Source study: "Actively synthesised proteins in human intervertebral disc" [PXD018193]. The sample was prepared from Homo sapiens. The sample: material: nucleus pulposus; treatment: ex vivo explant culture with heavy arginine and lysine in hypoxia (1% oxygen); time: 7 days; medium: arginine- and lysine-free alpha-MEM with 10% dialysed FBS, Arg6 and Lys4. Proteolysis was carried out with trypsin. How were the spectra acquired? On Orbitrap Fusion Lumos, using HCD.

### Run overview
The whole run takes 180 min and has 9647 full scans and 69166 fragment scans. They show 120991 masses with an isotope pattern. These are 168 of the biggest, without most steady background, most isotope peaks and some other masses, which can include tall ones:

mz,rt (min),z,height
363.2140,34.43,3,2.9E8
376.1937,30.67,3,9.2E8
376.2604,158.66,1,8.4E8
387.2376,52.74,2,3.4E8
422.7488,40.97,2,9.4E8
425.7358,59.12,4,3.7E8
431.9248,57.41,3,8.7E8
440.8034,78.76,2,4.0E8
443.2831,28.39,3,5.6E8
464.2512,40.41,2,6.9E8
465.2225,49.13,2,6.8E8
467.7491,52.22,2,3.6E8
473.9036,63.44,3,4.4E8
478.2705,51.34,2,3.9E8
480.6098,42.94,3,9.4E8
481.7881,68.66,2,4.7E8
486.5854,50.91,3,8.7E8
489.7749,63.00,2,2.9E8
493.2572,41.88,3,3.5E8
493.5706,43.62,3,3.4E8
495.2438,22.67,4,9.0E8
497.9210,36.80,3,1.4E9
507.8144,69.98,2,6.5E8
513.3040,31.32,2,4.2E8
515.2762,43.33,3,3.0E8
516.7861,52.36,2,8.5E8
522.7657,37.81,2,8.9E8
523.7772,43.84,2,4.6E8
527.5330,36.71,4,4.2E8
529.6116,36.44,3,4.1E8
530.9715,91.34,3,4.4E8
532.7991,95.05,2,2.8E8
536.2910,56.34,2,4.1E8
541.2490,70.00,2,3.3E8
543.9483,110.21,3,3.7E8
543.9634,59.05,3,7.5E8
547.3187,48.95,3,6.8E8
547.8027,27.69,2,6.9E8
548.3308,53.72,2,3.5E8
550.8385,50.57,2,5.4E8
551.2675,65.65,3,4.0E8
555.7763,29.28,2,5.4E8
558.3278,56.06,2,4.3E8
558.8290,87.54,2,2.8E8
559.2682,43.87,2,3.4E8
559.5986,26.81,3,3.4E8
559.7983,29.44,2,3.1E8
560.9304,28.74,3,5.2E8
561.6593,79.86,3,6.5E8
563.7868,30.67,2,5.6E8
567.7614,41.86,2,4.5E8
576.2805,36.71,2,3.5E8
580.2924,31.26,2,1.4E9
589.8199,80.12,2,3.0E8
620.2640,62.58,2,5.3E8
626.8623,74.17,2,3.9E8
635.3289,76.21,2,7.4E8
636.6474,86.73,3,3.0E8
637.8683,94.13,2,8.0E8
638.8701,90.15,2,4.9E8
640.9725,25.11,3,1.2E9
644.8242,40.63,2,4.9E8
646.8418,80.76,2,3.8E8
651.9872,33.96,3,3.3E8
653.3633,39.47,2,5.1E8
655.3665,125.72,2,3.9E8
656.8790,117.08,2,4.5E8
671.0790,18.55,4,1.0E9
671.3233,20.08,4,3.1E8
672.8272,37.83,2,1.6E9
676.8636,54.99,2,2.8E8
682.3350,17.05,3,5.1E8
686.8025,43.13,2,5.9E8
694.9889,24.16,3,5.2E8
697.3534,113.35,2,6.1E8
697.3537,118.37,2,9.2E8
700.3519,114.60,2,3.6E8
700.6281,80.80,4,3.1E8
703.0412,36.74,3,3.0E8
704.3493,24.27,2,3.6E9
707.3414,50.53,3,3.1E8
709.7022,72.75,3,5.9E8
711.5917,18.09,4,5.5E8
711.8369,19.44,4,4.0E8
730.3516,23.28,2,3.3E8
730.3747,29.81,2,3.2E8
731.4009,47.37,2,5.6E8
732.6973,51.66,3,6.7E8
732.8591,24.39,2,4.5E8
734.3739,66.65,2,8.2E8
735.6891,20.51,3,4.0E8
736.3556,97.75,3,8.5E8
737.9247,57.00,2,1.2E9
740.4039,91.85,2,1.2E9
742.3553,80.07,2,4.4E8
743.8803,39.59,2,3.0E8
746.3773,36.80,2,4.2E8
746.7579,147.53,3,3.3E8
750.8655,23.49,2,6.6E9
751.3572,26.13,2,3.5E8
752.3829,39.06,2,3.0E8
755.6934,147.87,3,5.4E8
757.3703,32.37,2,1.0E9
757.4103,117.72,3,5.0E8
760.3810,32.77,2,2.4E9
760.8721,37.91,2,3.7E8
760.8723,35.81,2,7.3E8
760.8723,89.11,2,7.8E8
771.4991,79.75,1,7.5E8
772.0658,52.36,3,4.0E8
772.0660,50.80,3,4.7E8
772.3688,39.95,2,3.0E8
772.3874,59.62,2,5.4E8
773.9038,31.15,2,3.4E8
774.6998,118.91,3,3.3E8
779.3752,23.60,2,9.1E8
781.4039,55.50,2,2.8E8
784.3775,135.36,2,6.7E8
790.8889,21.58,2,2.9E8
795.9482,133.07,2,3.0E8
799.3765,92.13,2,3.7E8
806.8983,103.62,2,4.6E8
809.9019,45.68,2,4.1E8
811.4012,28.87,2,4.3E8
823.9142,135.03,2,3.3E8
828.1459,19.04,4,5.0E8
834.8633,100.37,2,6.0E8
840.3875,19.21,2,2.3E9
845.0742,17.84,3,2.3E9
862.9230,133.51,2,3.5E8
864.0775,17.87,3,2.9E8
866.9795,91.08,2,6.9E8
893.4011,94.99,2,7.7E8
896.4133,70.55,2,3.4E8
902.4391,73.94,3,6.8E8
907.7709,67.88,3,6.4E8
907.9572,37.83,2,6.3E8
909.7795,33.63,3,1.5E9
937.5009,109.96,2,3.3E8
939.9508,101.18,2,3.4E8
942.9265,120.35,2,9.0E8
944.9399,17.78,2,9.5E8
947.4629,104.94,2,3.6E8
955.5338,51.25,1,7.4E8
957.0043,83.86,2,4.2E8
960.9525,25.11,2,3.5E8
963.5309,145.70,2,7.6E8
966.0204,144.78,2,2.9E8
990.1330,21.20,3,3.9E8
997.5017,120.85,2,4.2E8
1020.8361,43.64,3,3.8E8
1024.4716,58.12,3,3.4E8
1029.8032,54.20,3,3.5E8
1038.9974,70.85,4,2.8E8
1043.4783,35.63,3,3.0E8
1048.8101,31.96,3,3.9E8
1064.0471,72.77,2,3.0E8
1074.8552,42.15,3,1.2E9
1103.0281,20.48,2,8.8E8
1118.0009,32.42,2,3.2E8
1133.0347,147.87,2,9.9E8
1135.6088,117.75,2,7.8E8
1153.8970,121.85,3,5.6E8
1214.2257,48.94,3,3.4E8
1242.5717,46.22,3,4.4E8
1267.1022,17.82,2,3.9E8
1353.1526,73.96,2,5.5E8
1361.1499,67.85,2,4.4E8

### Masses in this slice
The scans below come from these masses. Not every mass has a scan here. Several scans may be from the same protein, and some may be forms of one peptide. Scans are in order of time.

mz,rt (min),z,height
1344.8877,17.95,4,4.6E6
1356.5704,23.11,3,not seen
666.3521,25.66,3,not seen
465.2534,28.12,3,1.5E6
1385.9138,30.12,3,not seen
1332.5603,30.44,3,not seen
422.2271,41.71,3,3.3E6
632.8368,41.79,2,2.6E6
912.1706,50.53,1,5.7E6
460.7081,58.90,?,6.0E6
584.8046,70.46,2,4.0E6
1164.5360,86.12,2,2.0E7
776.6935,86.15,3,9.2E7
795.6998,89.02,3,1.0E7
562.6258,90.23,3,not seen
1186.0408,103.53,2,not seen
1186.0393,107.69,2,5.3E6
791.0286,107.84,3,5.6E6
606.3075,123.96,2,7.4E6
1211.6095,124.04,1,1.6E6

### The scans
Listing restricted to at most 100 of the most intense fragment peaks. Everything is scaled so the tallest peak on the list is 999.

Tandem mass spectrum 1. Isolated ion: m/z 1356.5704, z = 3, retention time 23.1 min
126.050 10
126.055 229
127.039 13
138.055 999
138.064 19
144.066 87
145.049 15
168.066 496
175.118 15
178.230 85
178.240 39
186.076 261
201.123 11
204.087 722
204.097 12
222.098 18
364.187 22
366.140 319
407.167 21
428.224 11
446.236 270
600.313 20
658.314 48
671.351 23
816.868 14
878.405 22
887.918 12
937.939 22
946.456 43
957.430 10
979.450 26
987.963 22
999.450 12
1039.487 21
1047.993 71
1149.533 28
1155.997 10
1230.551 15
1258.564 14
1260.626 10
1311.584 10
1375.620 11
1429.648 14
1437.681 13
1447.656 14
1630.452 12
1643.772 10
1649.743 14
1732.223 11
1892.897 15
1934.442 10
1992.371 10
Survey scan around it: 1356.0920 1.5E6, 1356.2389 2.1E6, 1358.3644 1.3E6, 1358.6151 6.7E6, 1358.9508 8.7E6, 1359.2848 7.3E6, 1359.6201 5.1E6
Fragment matches:
y1 +R	175.118
y4 +PSS	446.236
y6 +PD	658.314
y8 +GY	878.405
y9 +T	979.450
y13	1429.648
b2 +TV	201.123
b3 +Y	364.187
b5 +VH	600.313
b6 +A	671.351
y4-H2O	428.224
HexNAc fragment oxonium	138.055
HexNAc fragment oxonium	144.066
HexNAc-2H2O oxonium	168.066
HexNAc-H2O oxonium	186.076
HexNAc oxonium	204.087
HexHexNAc oxonium	366.140
Y0++	946.456
Y1++	1047.993
Y2++	1149.533
Y3++	1230.551
Y4++	1311.584
Best candidate: TVYVHANQTGYPDPSSR plus an N-glycan near 2175 Da; its composition is open, taking the precursor as the M+1 isotope peak
Estimated confidence: 90%
Competing matches: n/a
Protein: Aggrecan core protein (ACAN, P16112)

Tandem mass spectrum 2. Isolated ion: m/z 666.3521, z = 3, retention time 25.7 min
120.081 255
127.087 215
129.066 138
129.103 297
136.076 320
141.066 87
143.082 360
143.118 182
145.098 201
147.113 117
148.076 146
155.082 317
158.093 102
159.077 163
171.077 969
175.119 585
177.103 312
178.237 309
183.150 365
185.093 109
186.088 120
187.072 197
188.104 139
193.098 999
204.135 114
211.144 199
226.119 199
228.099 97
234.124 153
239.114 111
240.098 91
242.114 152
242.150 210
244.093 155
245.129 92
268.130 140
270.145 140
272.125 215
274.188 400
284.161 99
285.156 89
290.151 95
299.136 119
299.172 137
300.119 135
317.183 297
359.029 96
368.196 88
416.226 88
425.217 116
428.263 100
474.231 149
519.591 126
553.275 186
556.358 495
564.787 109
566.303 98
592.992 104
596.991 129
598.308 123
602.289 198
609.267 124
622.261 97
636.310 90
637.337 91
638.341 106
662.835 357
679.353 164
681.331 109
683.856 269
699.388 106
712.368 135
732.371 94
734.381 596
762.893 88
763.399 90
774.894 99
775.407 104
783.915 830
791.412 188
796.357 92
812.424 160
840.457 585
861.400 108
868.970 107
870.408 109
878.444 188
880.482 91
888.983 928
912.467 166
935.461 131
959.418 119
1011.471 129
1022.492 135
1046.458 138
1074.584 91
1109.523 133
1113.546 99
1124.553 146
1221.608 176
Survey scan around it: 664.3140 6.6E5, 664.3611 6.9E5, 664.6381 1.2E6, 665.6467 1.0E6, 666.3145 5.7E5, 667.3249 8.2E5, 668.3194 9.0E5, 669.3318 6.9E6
Fragment matches: no ion series assigned
Best candidate: unassigned

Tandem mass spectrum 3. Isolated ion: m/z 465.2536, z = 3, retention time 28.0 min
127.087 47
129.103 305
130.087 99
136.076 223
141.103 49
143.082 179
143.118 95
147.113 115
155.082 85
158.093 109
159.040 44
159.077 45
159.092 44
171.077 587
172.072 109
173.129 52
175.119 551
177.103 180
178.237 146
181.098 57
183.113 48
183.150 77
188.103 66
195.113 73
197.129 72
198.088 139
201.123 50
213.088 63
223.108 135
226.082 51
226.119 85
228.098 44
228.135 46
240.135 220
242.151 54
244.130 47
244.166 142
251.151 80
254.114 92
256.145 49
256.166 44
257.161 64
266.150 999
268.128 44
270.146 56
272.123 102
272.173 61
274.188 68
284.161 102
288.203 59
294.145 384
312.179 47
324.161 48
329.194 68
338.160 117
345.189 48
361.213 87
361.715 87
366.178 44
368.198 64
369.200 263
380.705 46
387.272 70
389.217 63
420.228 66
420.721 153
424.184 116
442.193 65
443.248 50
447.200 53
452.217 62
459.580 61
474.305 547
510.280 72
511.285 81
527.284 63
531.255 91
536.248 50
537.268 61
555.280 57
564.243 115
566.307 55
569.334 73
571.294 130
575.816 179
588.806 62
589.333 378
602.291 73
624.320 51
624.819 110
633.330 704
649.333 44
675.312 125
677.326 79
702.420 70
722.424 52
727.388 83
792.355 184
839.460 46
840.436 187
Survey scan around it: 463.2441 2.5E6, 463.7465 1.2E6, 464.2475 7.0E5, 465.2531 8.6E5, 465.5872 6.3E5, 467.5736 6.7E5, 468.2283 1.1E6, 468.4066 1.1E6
Fragment matches:
y1 +R	175.119
y2 +V	274.188
y3 +L	387.272
y4 +S	474.305
y5 +N[Deamidated]	589.333
y6 +I	702.420
y9++ +RYE	575.816
y10++ +D	633.330
b2 +KD	244.130
y1-NH3	158.093
y2-NH3	257.161
y10-H2O++	624.320
y10-NH3++	624.819
b2-H2O	226.119
b5-NH3	675.312
b5-NH3++	338.160
b7-NH3++	452.217
parent-NH3+++	459.580
internal DRYE	564.243
Y immonium	136.076
Best candidate: KDRYEIN[Deamidated]SLVR
Estimated confidence: 99%
Competing matches: n/a
Protein: Aggrecan core protein (ACAN, P16112)

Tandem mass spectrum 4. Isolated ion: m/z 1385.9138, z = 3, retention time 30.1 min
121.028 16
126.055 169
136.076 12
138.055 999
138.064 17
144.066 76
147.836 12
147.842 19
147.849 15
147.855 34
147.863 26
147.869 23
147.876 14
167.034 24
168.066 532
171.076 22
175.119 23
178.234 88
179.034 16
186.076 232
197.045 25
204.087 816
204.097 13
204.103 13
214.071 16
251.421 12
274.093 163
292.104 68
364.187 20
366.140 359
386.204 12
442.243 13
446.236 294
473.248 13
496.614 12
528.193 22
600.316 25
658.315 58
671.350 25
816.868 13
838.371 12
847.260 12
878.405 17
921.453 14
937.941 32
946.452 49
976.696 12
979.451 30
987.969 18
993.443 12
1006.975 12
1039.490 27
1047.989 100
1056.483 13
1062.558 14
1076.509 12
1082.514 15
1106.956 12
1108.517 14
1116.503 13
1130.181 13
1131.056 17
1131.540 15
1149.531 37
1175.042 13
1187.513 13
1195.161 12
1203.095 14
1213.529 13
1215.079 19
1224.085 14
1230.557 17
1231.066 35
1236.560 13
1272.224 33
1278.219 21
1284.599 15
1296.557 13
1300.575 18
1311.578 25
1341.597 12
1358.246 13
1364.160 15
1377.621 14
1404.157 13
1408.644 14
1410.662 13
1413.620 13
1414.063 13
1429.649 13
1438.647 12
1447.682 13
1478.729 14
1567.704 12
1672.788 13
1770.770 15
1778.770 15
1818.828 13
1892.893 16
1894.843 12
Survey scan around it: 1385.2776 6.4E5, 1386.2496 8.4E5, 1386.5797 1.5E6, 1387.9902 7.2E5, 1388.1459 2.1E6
Fragment matches:
y1 +R	175.119
y4 +PSS	446.236
y6 +PD	658.315
y8 +GY	878.405
y9 +T	979.451
y13	1429.649
b3 +TVY	364.187
b5 +VH	600.316
b6 +A	671.350
HexNAc fragment oxonium	138.055
HexNAc fragment oxonium	144.066
HexNAc-2H2O oxonium	168.066
HexNAc-H2O oxonium	186.076
HexNAc oxonium	204.087
HexHexNAc oxonium	366.140
Hex2HexNAc oxonium	528.193
Y0++	946.452
Y1++	1047.989
Y2++	1149.531
Y3++	1230.557
Y4++	1311.578
Y immonium	136.076
Y3++ iso1	1231.066
Best candidate: TVYVHANQTGYPDPSSR plus an N-glycan near 2264 Da; its composition is open
Estimated confidence: 90%
Competing matches: n/a
Protein: Aggrecan core protein (ACAN, P16112)

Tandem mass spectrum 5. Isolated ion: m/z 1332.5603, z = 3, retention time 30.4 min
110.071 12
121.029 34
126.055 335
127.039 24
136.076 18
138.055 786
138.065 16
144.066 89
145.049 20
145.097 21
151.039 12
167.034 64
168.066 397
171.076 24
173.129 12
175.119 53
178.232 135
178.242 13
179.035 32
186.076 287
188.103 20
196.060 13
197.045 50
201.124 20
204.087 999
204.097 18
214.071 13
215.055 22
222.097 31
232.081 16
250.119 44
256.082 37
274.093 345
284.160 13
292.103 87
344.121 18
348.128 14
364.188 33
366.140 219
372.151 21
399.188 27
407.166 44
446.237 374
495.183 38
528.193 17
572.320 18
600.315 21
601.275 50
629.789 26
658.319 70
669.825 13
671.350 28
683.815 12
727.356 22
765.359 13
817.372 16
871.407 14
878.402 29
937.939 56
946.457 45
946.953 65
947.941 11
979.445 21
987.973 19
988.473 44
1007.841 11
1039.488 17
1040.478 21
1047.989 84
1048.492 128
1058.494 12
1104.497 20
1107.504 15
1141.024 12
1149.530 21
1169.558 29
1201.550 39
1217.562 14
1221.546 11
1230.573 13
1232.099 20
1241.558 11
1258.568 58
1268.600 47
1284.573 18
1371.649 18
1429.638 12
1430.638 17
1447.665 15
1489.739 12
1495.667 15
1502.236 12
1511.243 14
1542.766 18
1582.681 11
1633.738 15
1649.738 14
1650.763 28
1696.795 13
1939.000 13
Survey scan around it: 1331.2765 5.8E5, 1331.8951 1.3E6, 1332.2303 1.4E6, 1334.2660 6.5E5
Fragment matches:
y1 +R	175.119
y4 +PSS	446.237
y6 +PD	658.319
y8 +GY	878.402
y9 +T	979.445
y10 +Q	1107.504
y11 +N	1221.546
y13 +HA	1429.638
b2 +TV	201.124
b3 +Y	364.188
b5 +VH	600.315
b6 +A	671.350
b11-NH3	1217.562
a2	173.129
a5	572.320
HexNAc fragment oxonium	138.055
HexNAc fragment oxonium	144.066
HexNAc-2H2O oxonium	168.066
HexNAc-H2O oxonium	186.076
HexNAc oxonium	204.087
HexHexNAc oxonium	366.140
Hex2HexNAc oxonium	528.193
Y0++	946.457
Y1++	1047.989
Y2++	1149.530
Y3++	1230.573
H immonium	110.071
Y immonium	136.076
Y0++ iso1	946.953
Y1++ iso1	1048.492
y13 iso1	1430.638
Best candidate: TVYVHANQTGYPDPSSR carrying about 2102 Da of N-glycan of unsettled composition, taking the precursor as the M+2 isotope peak
Estimated confidence: 90%
Competing matches: n/a
Protein: Aggrecan core protein (ACAN, P16112)

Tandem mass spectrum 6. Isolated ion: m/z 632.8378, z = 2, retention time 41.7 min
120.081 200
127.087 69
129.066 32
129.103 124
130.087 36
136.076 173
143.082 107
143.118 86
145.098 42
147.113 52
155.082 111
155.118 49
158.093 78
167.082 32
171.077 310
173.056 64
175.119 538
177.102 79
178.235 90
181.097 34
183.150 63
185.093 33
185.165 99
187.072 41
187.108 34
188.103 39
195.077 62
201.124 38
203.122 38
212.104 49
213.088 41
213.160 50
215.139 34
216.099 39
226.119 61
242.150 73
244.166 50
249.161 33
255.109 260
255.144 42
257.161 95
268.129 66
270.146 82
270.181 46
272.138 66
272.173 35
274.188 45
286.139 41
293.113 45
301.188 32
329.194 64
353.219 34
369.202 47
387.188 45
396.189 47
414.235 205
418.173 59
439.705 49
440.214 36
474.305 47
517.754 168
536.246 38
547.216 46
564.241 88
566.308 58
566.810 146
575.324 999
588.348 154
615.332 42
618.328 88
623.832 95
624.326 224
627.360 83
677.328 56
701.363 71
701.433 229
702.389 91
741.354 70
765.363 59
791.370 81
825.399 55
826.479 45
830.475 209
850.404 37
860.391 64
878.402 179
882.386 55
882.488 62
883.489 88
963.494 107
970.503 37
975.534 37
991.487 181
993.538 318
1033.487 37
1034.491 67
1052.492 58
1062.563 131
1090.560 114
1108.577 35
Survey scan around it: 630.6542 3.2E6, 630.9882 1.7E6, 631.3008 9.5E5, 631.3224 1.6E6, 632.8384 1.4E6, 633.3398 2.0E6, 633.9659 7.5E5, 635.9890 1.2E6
Against scan 3, this peptide measures about 129.08 Da lighter. The peaks in common include that scan's y1, y2 and y4.
Fragment matches:
y1 +R	175.119
y2 +V	274.188
y4 +SL	474.305
y5 +N	588.348
y6 +I	701.433
y7 +E	830.475
y8 +Y	993.538
y9++ +R	575.324
b2 +DR	272.138
b4 +YE	564.241
b5 +I	677.328
b6 +N	791.370
b6++	396.189
b7 +S	878.402
b7++	439.705
b8 +L	991.487
b9 +V	1090.560
y1-NH3	158.093
y2-NH3	257.161
y8-H2O	975.534
y9-NH3++	566.810
b2-NH3	255.109
b3-NH3	418.173
b4-NH3	547.216
b6-H2O++	387.188
b7-H2O	860.391
a4	536.246
a7	850.404
a8	963.494
a9	1062.563
parent-H2O++	623.832
parent-NH3++	624.326
internal LV-CO	185.165
internal SL	201.124
internal LV	213.160
internal YE	293.113
internal NSLV	414.235
Y immonium	136.076
Best candidate: DRYEINSLVR
Estimated confidence: 99%
Competing matches: n/a
Protein: Aggrecan core protein (ACAN, P16112)

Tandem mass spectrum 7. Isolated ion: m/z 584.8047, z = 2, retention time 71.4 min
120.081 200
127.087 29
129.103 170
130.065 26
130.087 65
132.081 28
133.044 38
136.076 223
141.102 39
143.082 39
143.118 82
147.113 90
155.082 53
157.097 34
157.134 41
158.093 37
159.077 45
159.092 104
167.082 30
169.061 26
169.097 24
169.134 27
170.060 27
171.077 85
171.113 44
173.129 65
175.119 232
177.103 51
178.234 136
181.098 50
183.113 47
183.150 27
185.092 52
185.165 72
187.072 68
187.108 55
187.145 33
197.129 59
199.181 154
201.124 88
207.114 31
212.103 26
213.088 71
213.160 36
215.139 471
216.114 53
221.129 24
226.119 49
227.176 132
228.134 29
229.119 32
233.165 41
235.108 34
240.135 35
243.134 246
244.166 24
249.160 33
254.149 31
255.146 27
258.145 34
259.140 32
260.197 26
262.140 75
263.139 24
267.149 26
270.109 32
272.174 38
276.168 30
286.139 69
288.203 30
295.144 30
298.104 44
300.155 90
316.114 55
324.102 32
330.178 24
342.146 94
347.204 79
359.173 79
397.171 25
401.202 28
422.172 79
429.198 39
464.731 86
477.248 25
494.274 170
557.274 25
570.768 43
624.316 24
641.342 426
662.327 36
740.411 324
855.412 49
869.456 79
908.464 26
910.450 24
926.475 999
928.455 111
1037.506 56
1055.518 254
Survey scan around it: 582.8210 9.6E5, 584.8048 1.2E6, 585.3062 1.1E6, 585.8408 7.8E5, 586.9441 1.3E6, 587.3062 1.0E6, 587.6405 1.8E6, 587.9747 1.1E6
Fragment matches:
y1 +R	175.119
y2 +T	276.168
y3 +A	347.204
y4 +F	494.274
y5 +F	641.342
y6 +V	740.411
y7 +E	869.456
y8 +G	926.475
y9 +E	1055.518
b2 +LE	243.134
b3 +G	300.155
b4 +E	429.198
y1-NH3	158.093
y2-NH3	259.140
y3-NH3	330.178
y4-NH3	477.248
y5-NH3	624.316
y8-H2O	908.464
y9-H2O	1037.506
a2	215.139
a4	401.202
internal EG-CO	159.077
internal EG-H2O	169.061
internal EG	187.072
internal EV-CO	201.124
internal EV	229.119
internal FF-CO	267.149
internal GEV	286.139
internal FF	295.144
internal EGE-H2O	298.104
internal EGE	316.114
F immonium	120.081
Best candidate: LEGEVFFATR
Estimated confidence: 99%
Competing matches: n/a
Protein: Aggrecan core protein (ACAN, P16112)

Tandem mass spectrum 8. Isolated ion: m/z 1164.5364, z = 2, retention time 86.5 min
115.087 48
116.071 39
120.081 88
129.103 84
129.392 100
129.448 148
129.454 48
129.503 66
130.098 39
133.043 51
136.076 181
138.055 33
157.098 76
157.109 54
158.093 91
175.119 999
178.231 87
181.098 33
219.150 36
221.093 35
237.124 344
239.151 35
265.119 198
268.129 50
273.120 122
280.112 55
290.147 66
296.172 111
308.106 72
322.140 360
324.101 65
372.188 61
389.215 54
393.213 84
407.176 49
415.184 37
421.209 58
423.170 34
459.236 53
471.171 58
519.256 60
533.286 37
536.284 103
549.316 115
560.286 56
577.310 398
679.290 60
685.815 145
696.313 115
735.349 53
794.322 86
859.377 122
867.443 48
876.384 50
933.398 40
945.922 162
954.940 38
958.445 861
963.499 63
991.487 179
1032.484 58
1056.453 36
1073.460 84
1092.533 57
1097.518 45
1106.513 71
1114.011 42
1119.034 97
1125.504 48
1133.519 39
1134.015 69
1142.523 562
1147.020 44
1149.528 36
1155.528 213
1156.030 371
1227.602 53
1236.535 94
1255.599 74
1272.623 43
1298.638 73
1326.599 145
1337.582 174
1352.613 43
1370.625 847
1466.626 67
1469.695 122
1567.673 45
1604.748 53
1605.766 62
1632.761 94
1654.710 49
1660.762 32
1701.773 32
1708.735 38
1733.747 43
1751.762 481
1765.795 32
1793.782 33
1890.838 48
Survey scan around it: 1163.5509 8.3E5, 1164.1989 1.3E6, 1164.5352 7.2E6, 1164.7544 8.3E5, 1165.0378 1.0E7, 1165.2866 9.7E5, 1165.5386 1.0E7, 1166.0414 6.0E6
Fragment matches:
y1 +R	175.119
y2 +D	290.147
y3 +V	389.215
y4 +F	536.284
y5 +C[Carbamidomethyl]	696.313
y6 +Y	859.377
y7 +V	958.445
y9 +YD	1236.535
y10 +T	1337.582
y11 +E	1466.626
y12 +T	1567.673
y13 +S	1654.710
y14 +P	1751.762
y14++	876.384
y17++ +GVR	1032.484
y18++ +Y	1114.011
b2 +TY	265.119
b3 +G	322.140
b4 +V	421.209
b5 +R	577.310
b9	991.487
b10 +T	1092.533
b11 +Y	1255.599
b12 +D	1370.625
b12++	685.815
b13 +V	1469.695
b13++	735.349
b14 +Y	1632.761
y1-H2O	157.109
y1-NH3	158.093
y2-NH3	273.120
y3-NH3	372.188
y4-NH3	519.256
y5-NH3	679.290
y8-NH3	1056.453
y14-H2O	1733.747
y15-NH3	1890.838
y15-NH3++	945.922
b5-NH3	560.286
b12-H2O	1352.613
a2	237.124
a4	393.213
a5	549.316
a11	1227.602
parent-H2O++	1155.528
parent-NH3++	1156.030
internal GV-CO	129.103
internal GV	157.098
internal YG	221.093
internal C[Carbamidomethyl]F-CO	280.112
internal C[Carbamidomethyl]F	308.106
internal YC[Carbamidomethyl]	324.101
internal C[Carbamidomethyl]FV	407.176
internal PSTE	415.184
internal VYC[Carbamidomethyl]	423.170
internal YC[Carbamidomethyl]F	471.171
F immonium	120.081
C(cam) immonium	133.043
Y immonium	136.076
Best candidate: TYGVRPSTETYDVYC[Carbamidomethyl]FVDR
Estimated confidence: 99%
Competing matches: n/a
Protein: Aggrecan core protein (ACAN, P16112)

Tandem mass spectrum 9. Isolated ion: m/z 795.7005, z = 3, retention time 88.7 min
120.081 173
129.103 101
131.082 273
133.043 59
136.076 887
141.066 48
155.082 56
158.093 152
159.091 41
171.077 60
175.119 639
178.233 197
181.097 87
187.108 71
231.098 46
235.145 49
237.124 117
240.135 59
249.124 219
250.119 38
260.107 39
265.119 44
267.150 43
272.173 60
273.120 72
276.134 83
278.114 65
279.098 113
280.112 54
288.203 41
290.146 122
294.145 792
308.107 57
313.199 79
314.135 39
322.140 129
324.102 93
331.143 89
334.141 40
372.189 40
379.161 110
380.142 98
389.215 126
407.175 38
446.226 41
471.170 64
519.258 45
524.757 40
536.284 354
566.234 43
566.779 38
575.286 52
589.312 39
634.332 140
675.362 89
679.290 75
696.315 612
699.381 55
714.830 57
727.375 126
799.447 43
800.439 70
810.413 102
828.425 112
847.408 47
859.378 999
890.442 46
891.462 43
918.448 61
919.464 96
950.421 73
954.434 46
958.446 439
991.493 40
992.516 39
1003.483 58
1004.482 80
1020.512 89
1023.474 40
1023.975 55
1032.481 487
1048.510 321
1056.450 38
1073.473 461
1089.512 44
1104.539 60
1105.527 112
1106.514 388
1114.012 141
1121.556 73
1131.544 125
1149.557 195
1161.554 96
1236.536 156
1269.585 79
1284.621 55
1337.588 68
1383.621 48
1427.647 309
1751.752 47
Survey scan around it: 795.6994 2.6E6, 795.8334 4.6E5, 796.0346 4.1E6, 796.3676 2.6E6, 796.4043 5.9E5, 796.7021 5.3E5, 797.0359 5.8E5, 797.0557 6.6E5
Against scan 8, the neutral mass is about 57.02 Da heavier. Shared peaks include scan 8's y5, y6, y7, y9, y10, y14, y17++ and y18++. Moved by the same mass: scan 8's b2 to 322.140, b3 to 379.161, b5 to 634.332, b9 to 1048.510, b10 to 1149.557.
Fragment matches:
y1 +R	175.119
y2 +D	290.146
y3 +V	389.215
y4 +F	536.284
y5 +C[Carbamidomethyl]	696.315
y6 +Y	859.378
y7 +V	958.446
y8 +D	1073.473
y9 +Y	1236.536
y10 +T	1337.588
y14	1751.752
y15++ +R	954.434
y17++ +GV	1032.481
y18++ +Y	1114.012
b2 +[Carbamidomethyl]-TY	322.140
b3 +G	379.161
b5 +VR	634.332
b8 +PST	919.464
b9 +E	1048.510
b9++	524.757
b10 +T	1149.557
b10++	575.286
b12 +YD	1427.647
y1-NH3	158.093
y2-NH3	273.120
y3-NH3	372.189
y4-NH3	519.258
y5-NH3	679.290
y8-NH3	1056.450
y17-H2O++	1023.474
y17-NH3++	1023.975
b10-H2O	1131.544
a1	131.082
a2	294.145
a9	1020.512
a10	1121.556
internal TE	231.098
internal TY-CO	237.124
internal TY	265.119
internal YD	279.098
internal C[Carbamidomethyl]F-CO	280.112
internal C[Carbamidomethyl]F	308.107
internal GVR	313.199
internal YC[Carbamidomethyl]	324.102
internal C[Carbamidomethyl]FV	407.175
internal YC[Carbamidomethyl]F	471.170
F immonium	120.081
C(cam) immonium	133.043
Y immonium	136.076
Best candidate: [Carbamidomethyl]-TYGVRPSTETYDVYC[Carbamidomethyl]FVDR
Estimated confidence: 75%
Competing matches: n/a
Protein: Aggrecan core protein (ACAN, P16112), if the peptide is right

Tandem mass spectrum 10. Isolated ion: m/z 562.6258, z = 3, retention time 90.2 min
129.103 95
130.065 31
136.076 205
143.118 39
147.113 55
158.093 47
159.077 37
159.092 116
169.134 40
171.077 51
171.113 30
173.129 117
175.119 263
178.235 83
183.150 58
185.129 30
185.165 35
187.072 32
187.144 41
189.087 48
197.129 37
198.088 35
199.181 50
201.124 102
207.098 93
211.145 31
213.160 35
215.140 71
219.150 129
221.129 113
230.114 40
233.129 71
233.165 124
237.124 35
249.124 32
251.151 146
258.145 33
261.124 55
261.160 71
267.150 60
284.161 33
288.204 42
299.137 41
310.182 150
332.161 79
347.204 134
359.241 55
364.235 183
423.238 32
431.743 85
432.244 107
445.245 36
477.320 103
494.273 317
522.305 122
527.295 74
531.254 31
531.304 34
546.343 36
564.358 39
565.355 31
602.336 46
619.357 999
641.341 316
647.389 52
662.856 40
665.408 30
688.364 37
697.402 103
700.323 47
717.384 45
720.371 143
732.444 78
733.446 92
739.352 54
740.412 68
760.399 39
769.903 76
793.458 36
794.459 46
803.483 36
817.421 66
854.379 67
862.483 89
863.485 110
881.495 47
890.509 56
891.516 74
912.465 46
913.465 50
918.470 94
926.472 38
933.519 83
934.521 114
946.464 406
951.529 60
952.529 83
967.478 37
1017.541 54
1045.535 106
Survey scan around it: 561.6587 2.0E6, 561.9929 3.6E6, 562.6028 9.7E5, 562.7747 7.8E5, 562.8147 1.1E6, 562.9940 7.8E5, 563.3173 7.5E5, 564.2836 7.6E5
Relative to scan 7, this peptide measures about 517.26 Da heavier. Shared peaks include that scan's y1, y3, y4, y5, y6 and y8. Shifted by that mass: that scan's b2 to 760.399 (b6 here), b3 to 817.421 (b7 here), b4 to 946.464 (b8 here).
Fragment matches:
y1 +R	175.119
y3 +AT	347.204
y4 +F	494.273
y5 +F	641.341
y6 +V	740.412
y8 +GE	926.472
y11++ +RLE	662.856
y12++ +D	720.371
y13++ +V	769.903
b6	760.399
b7 +G	817.421
b8 +E	946.464
b9 +V	1045.535
y1-NH3	158.093
a2	219.150
a8	918.470
a9	1017.541
Best candidate: FVDRLEGEVFFATR
Estimated confidence: 99%
Competing matches: n/a
Protein: Aggrecan core protein (ACAN, P16112)

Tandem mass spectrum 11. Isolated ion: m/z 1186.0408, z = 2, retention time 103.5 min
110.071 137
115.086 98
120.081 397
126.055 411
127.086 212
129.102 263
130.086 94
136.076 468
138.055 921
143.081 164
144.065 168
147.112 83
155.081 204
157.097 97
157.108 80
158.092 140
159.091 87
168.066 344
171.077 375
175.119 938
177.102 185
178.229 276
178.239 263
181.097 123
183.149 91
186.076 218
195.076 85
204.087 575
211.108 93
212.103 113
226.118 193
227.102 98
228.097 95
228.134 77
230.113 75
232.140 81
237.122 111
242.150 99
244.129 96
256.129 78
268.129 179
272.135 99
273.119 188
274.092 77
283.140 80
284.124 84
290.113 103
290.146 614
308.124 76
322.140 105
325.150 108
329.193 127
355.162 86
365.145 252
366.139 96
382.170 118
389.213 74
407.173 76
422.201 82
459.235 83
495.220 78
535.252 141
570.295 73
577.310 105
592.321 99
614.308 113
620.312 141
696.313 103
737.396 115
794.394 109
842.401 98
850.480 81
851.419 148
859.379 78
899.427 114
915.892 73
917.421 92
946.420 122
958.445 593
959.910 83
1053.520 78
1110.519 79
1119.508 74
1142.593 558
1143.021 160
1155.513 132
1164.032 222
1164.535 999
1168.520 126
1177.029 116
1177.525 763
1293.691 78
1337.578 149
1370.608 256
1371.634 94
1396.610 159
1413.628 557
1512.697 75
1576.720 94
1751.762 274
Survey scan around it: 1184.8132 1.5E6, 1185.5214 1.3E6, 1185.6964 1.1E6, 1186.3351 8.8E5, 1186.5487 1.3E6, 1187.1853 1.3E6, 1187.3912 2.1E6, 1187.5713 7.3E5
Against scan 8, this peptide measures about 43.01 Da heavier. The peaks in common include that scan's y1, y2, y3, y5, y6, y7, y10 and y14. Moved by the same mass: scan 8's b2 to 308.124, b3 to 365.145, b5 to 620.312, b12 to 1413.628, b13 to 1512.697.
Fragment matches:
y1 +R	175.119
y2 +D	290.146
y3 +V	389.213
y5 +C[Carbamidomethyl]F	696.313
y6 +Y	859.379
y7 +V	958.445
y10 +TYD	1337.578
y14	1751.762
b2 +[Carbamyl]-TY	308.124
b3 +G	365.145
b5 +VR	620.312
b12	1413.628
b13 +V	1512.697
y1-H2O	157.108
y1-NH3	158.092
y2-H2O	272.135
y2-NH3	273.119
b2-H2O	290.113
b12-NH3	1396.610
a5	592.321
parent-H2O++	1177.029
parent-NH3++	1177.525
internal C[Carbamidomethyl]FV	407.173
F immonium	120.081
Y immonium	136.076
Best candidate: [Carbamyl]-TYGVRPSTETYDVYC[Carbamidomethyl]FVDR
Estimated confidence: 90%
Competing matches: n/a
Protein: Aggrecan core protein (ACAN, P16112)

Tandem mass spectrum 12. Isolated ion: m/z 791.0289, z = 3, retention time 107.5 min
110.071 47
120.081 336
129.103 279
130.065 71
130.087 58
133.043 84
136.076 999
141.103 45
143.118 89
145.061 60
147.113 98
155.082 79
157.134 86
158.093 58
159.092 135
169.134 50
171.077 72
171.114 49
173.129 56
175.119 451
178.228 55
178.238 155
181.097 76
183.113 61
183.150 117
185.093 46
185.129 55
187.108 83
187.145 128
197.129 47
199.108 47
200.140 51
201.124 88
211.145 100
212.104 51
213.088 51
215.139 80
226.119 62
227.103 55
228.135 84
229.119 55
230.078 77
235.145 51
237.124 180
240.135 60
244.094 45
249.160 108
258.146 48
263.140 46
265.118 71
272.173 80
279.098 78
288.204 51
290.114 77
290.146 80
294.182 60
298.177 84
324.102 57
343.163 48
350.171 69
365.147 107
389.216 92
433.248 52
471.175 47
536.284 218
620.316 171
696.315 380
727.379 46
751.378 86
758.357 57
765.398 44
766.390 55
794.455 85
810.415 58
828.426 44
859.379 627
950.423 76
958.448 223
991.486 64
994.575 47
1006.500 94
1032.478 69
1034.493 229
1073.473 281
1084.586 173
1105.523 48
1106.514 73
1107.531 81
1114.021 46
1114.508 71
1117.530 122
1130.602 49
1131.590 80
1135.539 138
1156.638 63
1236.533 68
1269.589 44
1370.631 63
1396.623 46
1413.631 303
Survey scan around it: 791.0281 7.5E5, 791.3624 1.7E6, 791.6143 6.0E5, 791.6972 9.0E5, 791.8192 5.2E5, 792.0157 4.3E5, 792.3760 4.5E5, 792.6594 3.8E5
Same neutral mass as scan 11, in a different charge state, but 4 min later. Shared peaks include scan 11's b5, b12, y1, y2, y3, y5, y6 and y7.
Fragment matches:
y1 +R	175.119
y2 +D	290.146
y3 +V	389.216
y4 +F	536.284
y5 +C[Carbamidomethyl]	696.315
y6 +Y	859.379
y7 +V	958.448
y8 +D	1073.473
y9 +Y	1236.533
y17++	1032.478
y18++ +Y	1114.021
b1 +[Carbamyl]-T	145.061
b3 +YG	365.147
b5 +VR	620.316
b9	1034.493
b10 +T	1135.539
b12 +YD	1413.631
y1-NH3	158.093
b2-H2O	290.114
b10-H2O	1117.530
a9	1006.500
internal PS	185.093
internal VY-CO	235.145
internal TY-CO	237.124
internal VY	263.140
internal TY	265.118
internal YD	279.098
internal YC[Carbamidomethyl]	324.102
F immonium	120.081
C(cam) immonium	133.043
Y immonium	136.076
Best candidate: [Carbamyl]-TYGVRPSTETYDVYC[Carbamidomethyl]FVDR
Estimated confidence: 85%
Competing matches: n/a
Protein: Aggrecan core protein (ACAN, P16112)

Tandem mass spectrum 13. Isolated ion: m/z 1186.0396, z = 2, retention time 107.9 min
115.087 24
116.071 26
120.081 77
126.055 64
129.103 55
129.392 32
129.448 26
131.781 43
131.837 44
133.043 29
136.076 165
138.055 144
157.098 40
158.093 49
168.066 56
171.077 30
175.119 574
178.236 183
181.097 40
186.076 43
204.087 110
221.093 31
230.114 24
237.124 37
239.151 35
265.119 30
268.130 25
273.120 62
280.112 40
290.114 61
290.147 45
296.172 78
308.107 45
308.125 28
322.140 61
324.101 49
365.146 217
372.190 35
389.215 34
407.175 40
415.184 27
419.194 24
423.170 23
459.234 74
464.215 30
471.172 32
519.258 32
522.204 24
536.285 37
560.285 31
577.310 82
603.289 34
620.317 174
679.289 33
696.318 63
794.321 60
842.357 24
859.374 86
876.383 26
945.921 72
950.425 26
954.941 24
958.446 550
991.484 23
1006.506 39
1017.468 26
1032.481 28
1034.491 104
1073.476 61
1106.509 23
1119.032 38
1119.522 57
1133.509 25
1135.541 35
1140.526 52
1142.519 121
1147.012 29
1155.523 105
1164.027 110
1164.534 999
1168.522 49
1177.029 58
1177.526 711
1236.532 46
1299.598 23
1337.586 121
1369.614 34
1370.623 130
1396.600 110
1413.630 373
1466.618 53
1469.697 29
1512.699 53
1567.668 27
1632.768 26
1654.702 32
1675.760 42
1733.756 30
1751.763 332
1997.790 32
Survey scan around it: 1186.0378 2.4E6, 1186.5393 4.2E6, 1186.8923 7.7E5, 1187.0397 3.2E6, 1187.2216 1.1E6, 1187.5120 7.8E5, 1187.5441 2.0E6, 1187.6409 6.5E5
The same neutral mass as scan 12, in a different charge state and at about the same time. Shared peaks include scan 12's y3, y4, y5, y6, y7, y8, y9 and y17++.
Fragment matches:
y1 +R	175.119
y2 +D	290.147
y3 +V	389.215
y4 +F	536.285
y5 +C[Carbamidomethyl]	696.318
y6 +Y	859.374
y7 +V	958.446
y8 +D	1073.476
y9 +Y	1236.532
y10 +T	1337.586
y11 +E	1466.618
y12 +T	1567.668
y13 +S	1654.702
y14 +P	1751.763
y14++	876.383
y17++ +GVR	1032.481
b2 +[Carbamyl]-TY	308.125
b3 +G	365.146
b4 +V	464.215
b5 +R	620.317
b9	1034.491
b10 +T	1135.541
b12 +YD	1413.630
b13 +V	1512.699
b14 +Y	1675.760
y1-NH3	158.093
y2-NH3	273.120
y3-NH3	372.190
y4-NH3	519.258
y5-NH3	679.289
y6-NH3	842.357
y14-H2O	1733.756
y15-NH3++	945.921
b2-H2O	290.114
b5-NH3	603.289
b9-NH3	1017.468
b12-NH3	1396.600
parent-H2O++	1177.029
parent-NH3++	1177.526
internal GV-CO	129.103
internal GV	157.098
internal YG	221.093
internal TY-CO	237.124
internal TY	265.119
internal C[Carbamidomethyl]F-CO	280.112
internal C[Carbamidomethyl]F	308.107
internal YC[Carbamidomethyl]	324.101
internal C[Carbamidomethyl]FV	407.175
internal PSTE	415.184
internal VYC[Carbamidomethyl]	423.170
internal YC[Carbamidomethyl]F	471.172
internal C[Carbamidomethyl]FVD	522.204
F immonium	120.081
C(cam) immonium	133.043
Y immonium	136.076
Best candidate: [Carbamyl]-TYGVRPSTETYDVYC[Carbamidomethyl]FVDR
Estimated confidence: 90%
Competing matches: n/a
Protein: Aggrecan core protein (ACAN, P16112)

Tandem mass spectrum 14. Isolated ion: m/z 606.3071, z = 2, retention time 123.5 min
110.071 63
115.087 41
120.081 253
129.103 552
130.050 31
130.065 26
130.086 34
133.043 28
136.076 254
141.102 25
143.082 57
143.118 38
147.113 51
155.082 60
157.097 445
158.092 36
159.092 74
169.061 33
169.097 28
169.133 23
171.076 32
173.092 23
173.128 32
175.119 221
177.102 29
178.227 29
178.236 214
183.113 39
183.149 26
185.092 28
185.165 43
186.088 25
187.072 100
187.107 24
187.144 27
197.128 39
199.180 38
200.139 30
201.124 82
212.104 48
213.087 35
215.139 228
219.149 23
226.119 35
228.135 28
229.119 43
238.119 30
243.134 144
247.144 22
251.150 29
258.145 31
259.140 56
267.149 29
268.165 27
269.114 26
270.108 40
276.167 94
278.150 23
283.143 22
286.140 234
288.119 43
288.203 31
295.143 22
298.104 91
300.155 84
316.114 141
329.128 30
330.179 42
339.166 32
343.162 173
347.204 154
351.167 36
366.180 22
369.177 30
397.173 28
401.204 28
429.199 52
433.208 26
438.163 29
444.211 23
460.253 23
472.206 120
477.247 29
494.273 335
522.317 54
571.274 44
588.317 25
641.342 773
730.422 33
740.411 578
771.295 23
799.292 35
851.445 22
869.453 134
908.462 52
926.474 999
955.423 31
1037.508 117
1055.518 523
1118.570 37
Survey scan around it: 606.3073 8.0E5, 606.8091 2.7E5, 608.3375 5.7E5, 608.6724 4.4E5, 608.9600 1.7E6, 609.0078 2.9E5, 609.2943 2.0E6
Relative to scan 7, this peptide measures about 43.00 Da heavier. Shared peaks include scan 7's y2, y3, y4, y5, y6, y7, y8 and y9. Shifted by that mass: scan 7's b2 to 286.140, b3 to 343.162, b4 to 472.206.
Fragment matches:
y1 +R	175.119
y2 +T	276.167
y3 +A	347.204
y4 +F	494.273
y5 +F	641.342
y6 +V	740.411
y7 +E	869.453
y8 +G	926.474
y9 +E	1055.518
b1 +[Carbamyl]-L	157.097
b2 +E	286.140
b3 +G	343.162
b4 +E	472.206
b5 +V	571.274
y1-NH3	158.092
y2-NH3	259.140
y3-NH3	330.179
y4-NH3	477.247
y7-H2O	851.445
y8-H2O	908.462
a1	129.103
a2	258.145
a4	444.211
internal AT-H2O	155.082
internal EG-H2O	169.061
internal AT	173.092
internal EG	187.072
internal EV-CO	201.124
internal VF-CO	219.149
internal EV	229.119
internal VF	247.144
internal FF-CO	267.149
internal FF	295.143
internal EGE-H2O	298.104
internal EGE	316.114
internal FFA	366.180
internal GEVF	433.208
F immonium	120.081
Best candidate: [Carbamyl]-LEGEVFFATR
Estimated confidence: 90%
Competing matches: n/a
Protein: Aggrecan core protein (ACAN, P16112)

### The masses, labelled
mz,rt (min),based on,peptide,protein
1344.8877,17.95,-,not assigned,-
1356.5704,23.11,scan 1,"TVYVHANQTGYPDPSSR plus an N-glycan near 2175 Da; its composition is open, taking the precursor as the M+1 isotope peak",ACAN
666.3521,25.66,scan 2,not assigned,-
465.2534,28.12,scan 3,KDRYEIN[Deamidated]SLVR,ACAN
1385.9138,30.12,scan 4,TVYVHANQTGYPDPSSR carrying about 2264 Da of N-glycan of unsettled composition,ACAN
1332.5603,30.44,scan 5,"TVYVHANQTGYPDPSSR, glycosylated (about 2102 Da of glycan, composition uncertain), taking the precursor as the M+2 isotope peak",ACAN
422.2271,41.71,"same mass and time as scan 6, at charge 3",DRYEINSLVR,ACAN
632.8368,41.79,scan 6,DRYEINSLVR,ACAN
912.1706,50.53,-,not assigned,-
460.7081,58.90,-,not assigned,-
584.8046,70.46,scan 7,LEGEVFFATR,ACAN
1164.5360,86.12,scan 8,TYGVRPSTETYDVYC[Carbamidomethyl]FVDR,ACAN
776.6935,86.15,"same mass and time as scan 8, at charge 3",TYGVRPSTETYDVYC[Carbamidomethyl]FVDR,ACAN
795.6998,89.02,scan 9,[Carbamidomethyl]-TYGVRPSTETYDVYC[Carbamidomethyl]FVDR (uncertain),"ACAN, if the peptide is right"
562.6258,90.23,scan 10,FVDRLEGEVFFATR,ACAN
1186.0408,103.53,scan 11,[Carbamyl]-TYGVRPSTETYDVYC[Carbamidomethyl]FVDR,ACAN
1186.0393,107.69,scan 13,[Carbamyl]-TYGVRPSTETYDVYC[Carbamidomethyl]FVDR,ACAN
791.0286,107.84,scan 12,[Carbamyl]-TYGVRPSTETYDVYC[Carbamidomethyl]FVDR,ACAN
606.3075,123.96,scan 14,[Carbamyl]-LEGEVFFATR,ACAN
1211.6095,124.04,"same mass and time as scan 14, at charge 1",[Carbamyl]-LEGEVFFATR,ACAN

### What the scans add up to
- Scans 1, 3, 4, 5, 6, 7, 8, 10, 11, 12, 13 and 14: 6 peptides of Aggrecan core protein (ACAN, P16112). These scans cover residues 327-343, 557-585 and 2463-2473 of its 2530 residues. Scan 9 may belong here too.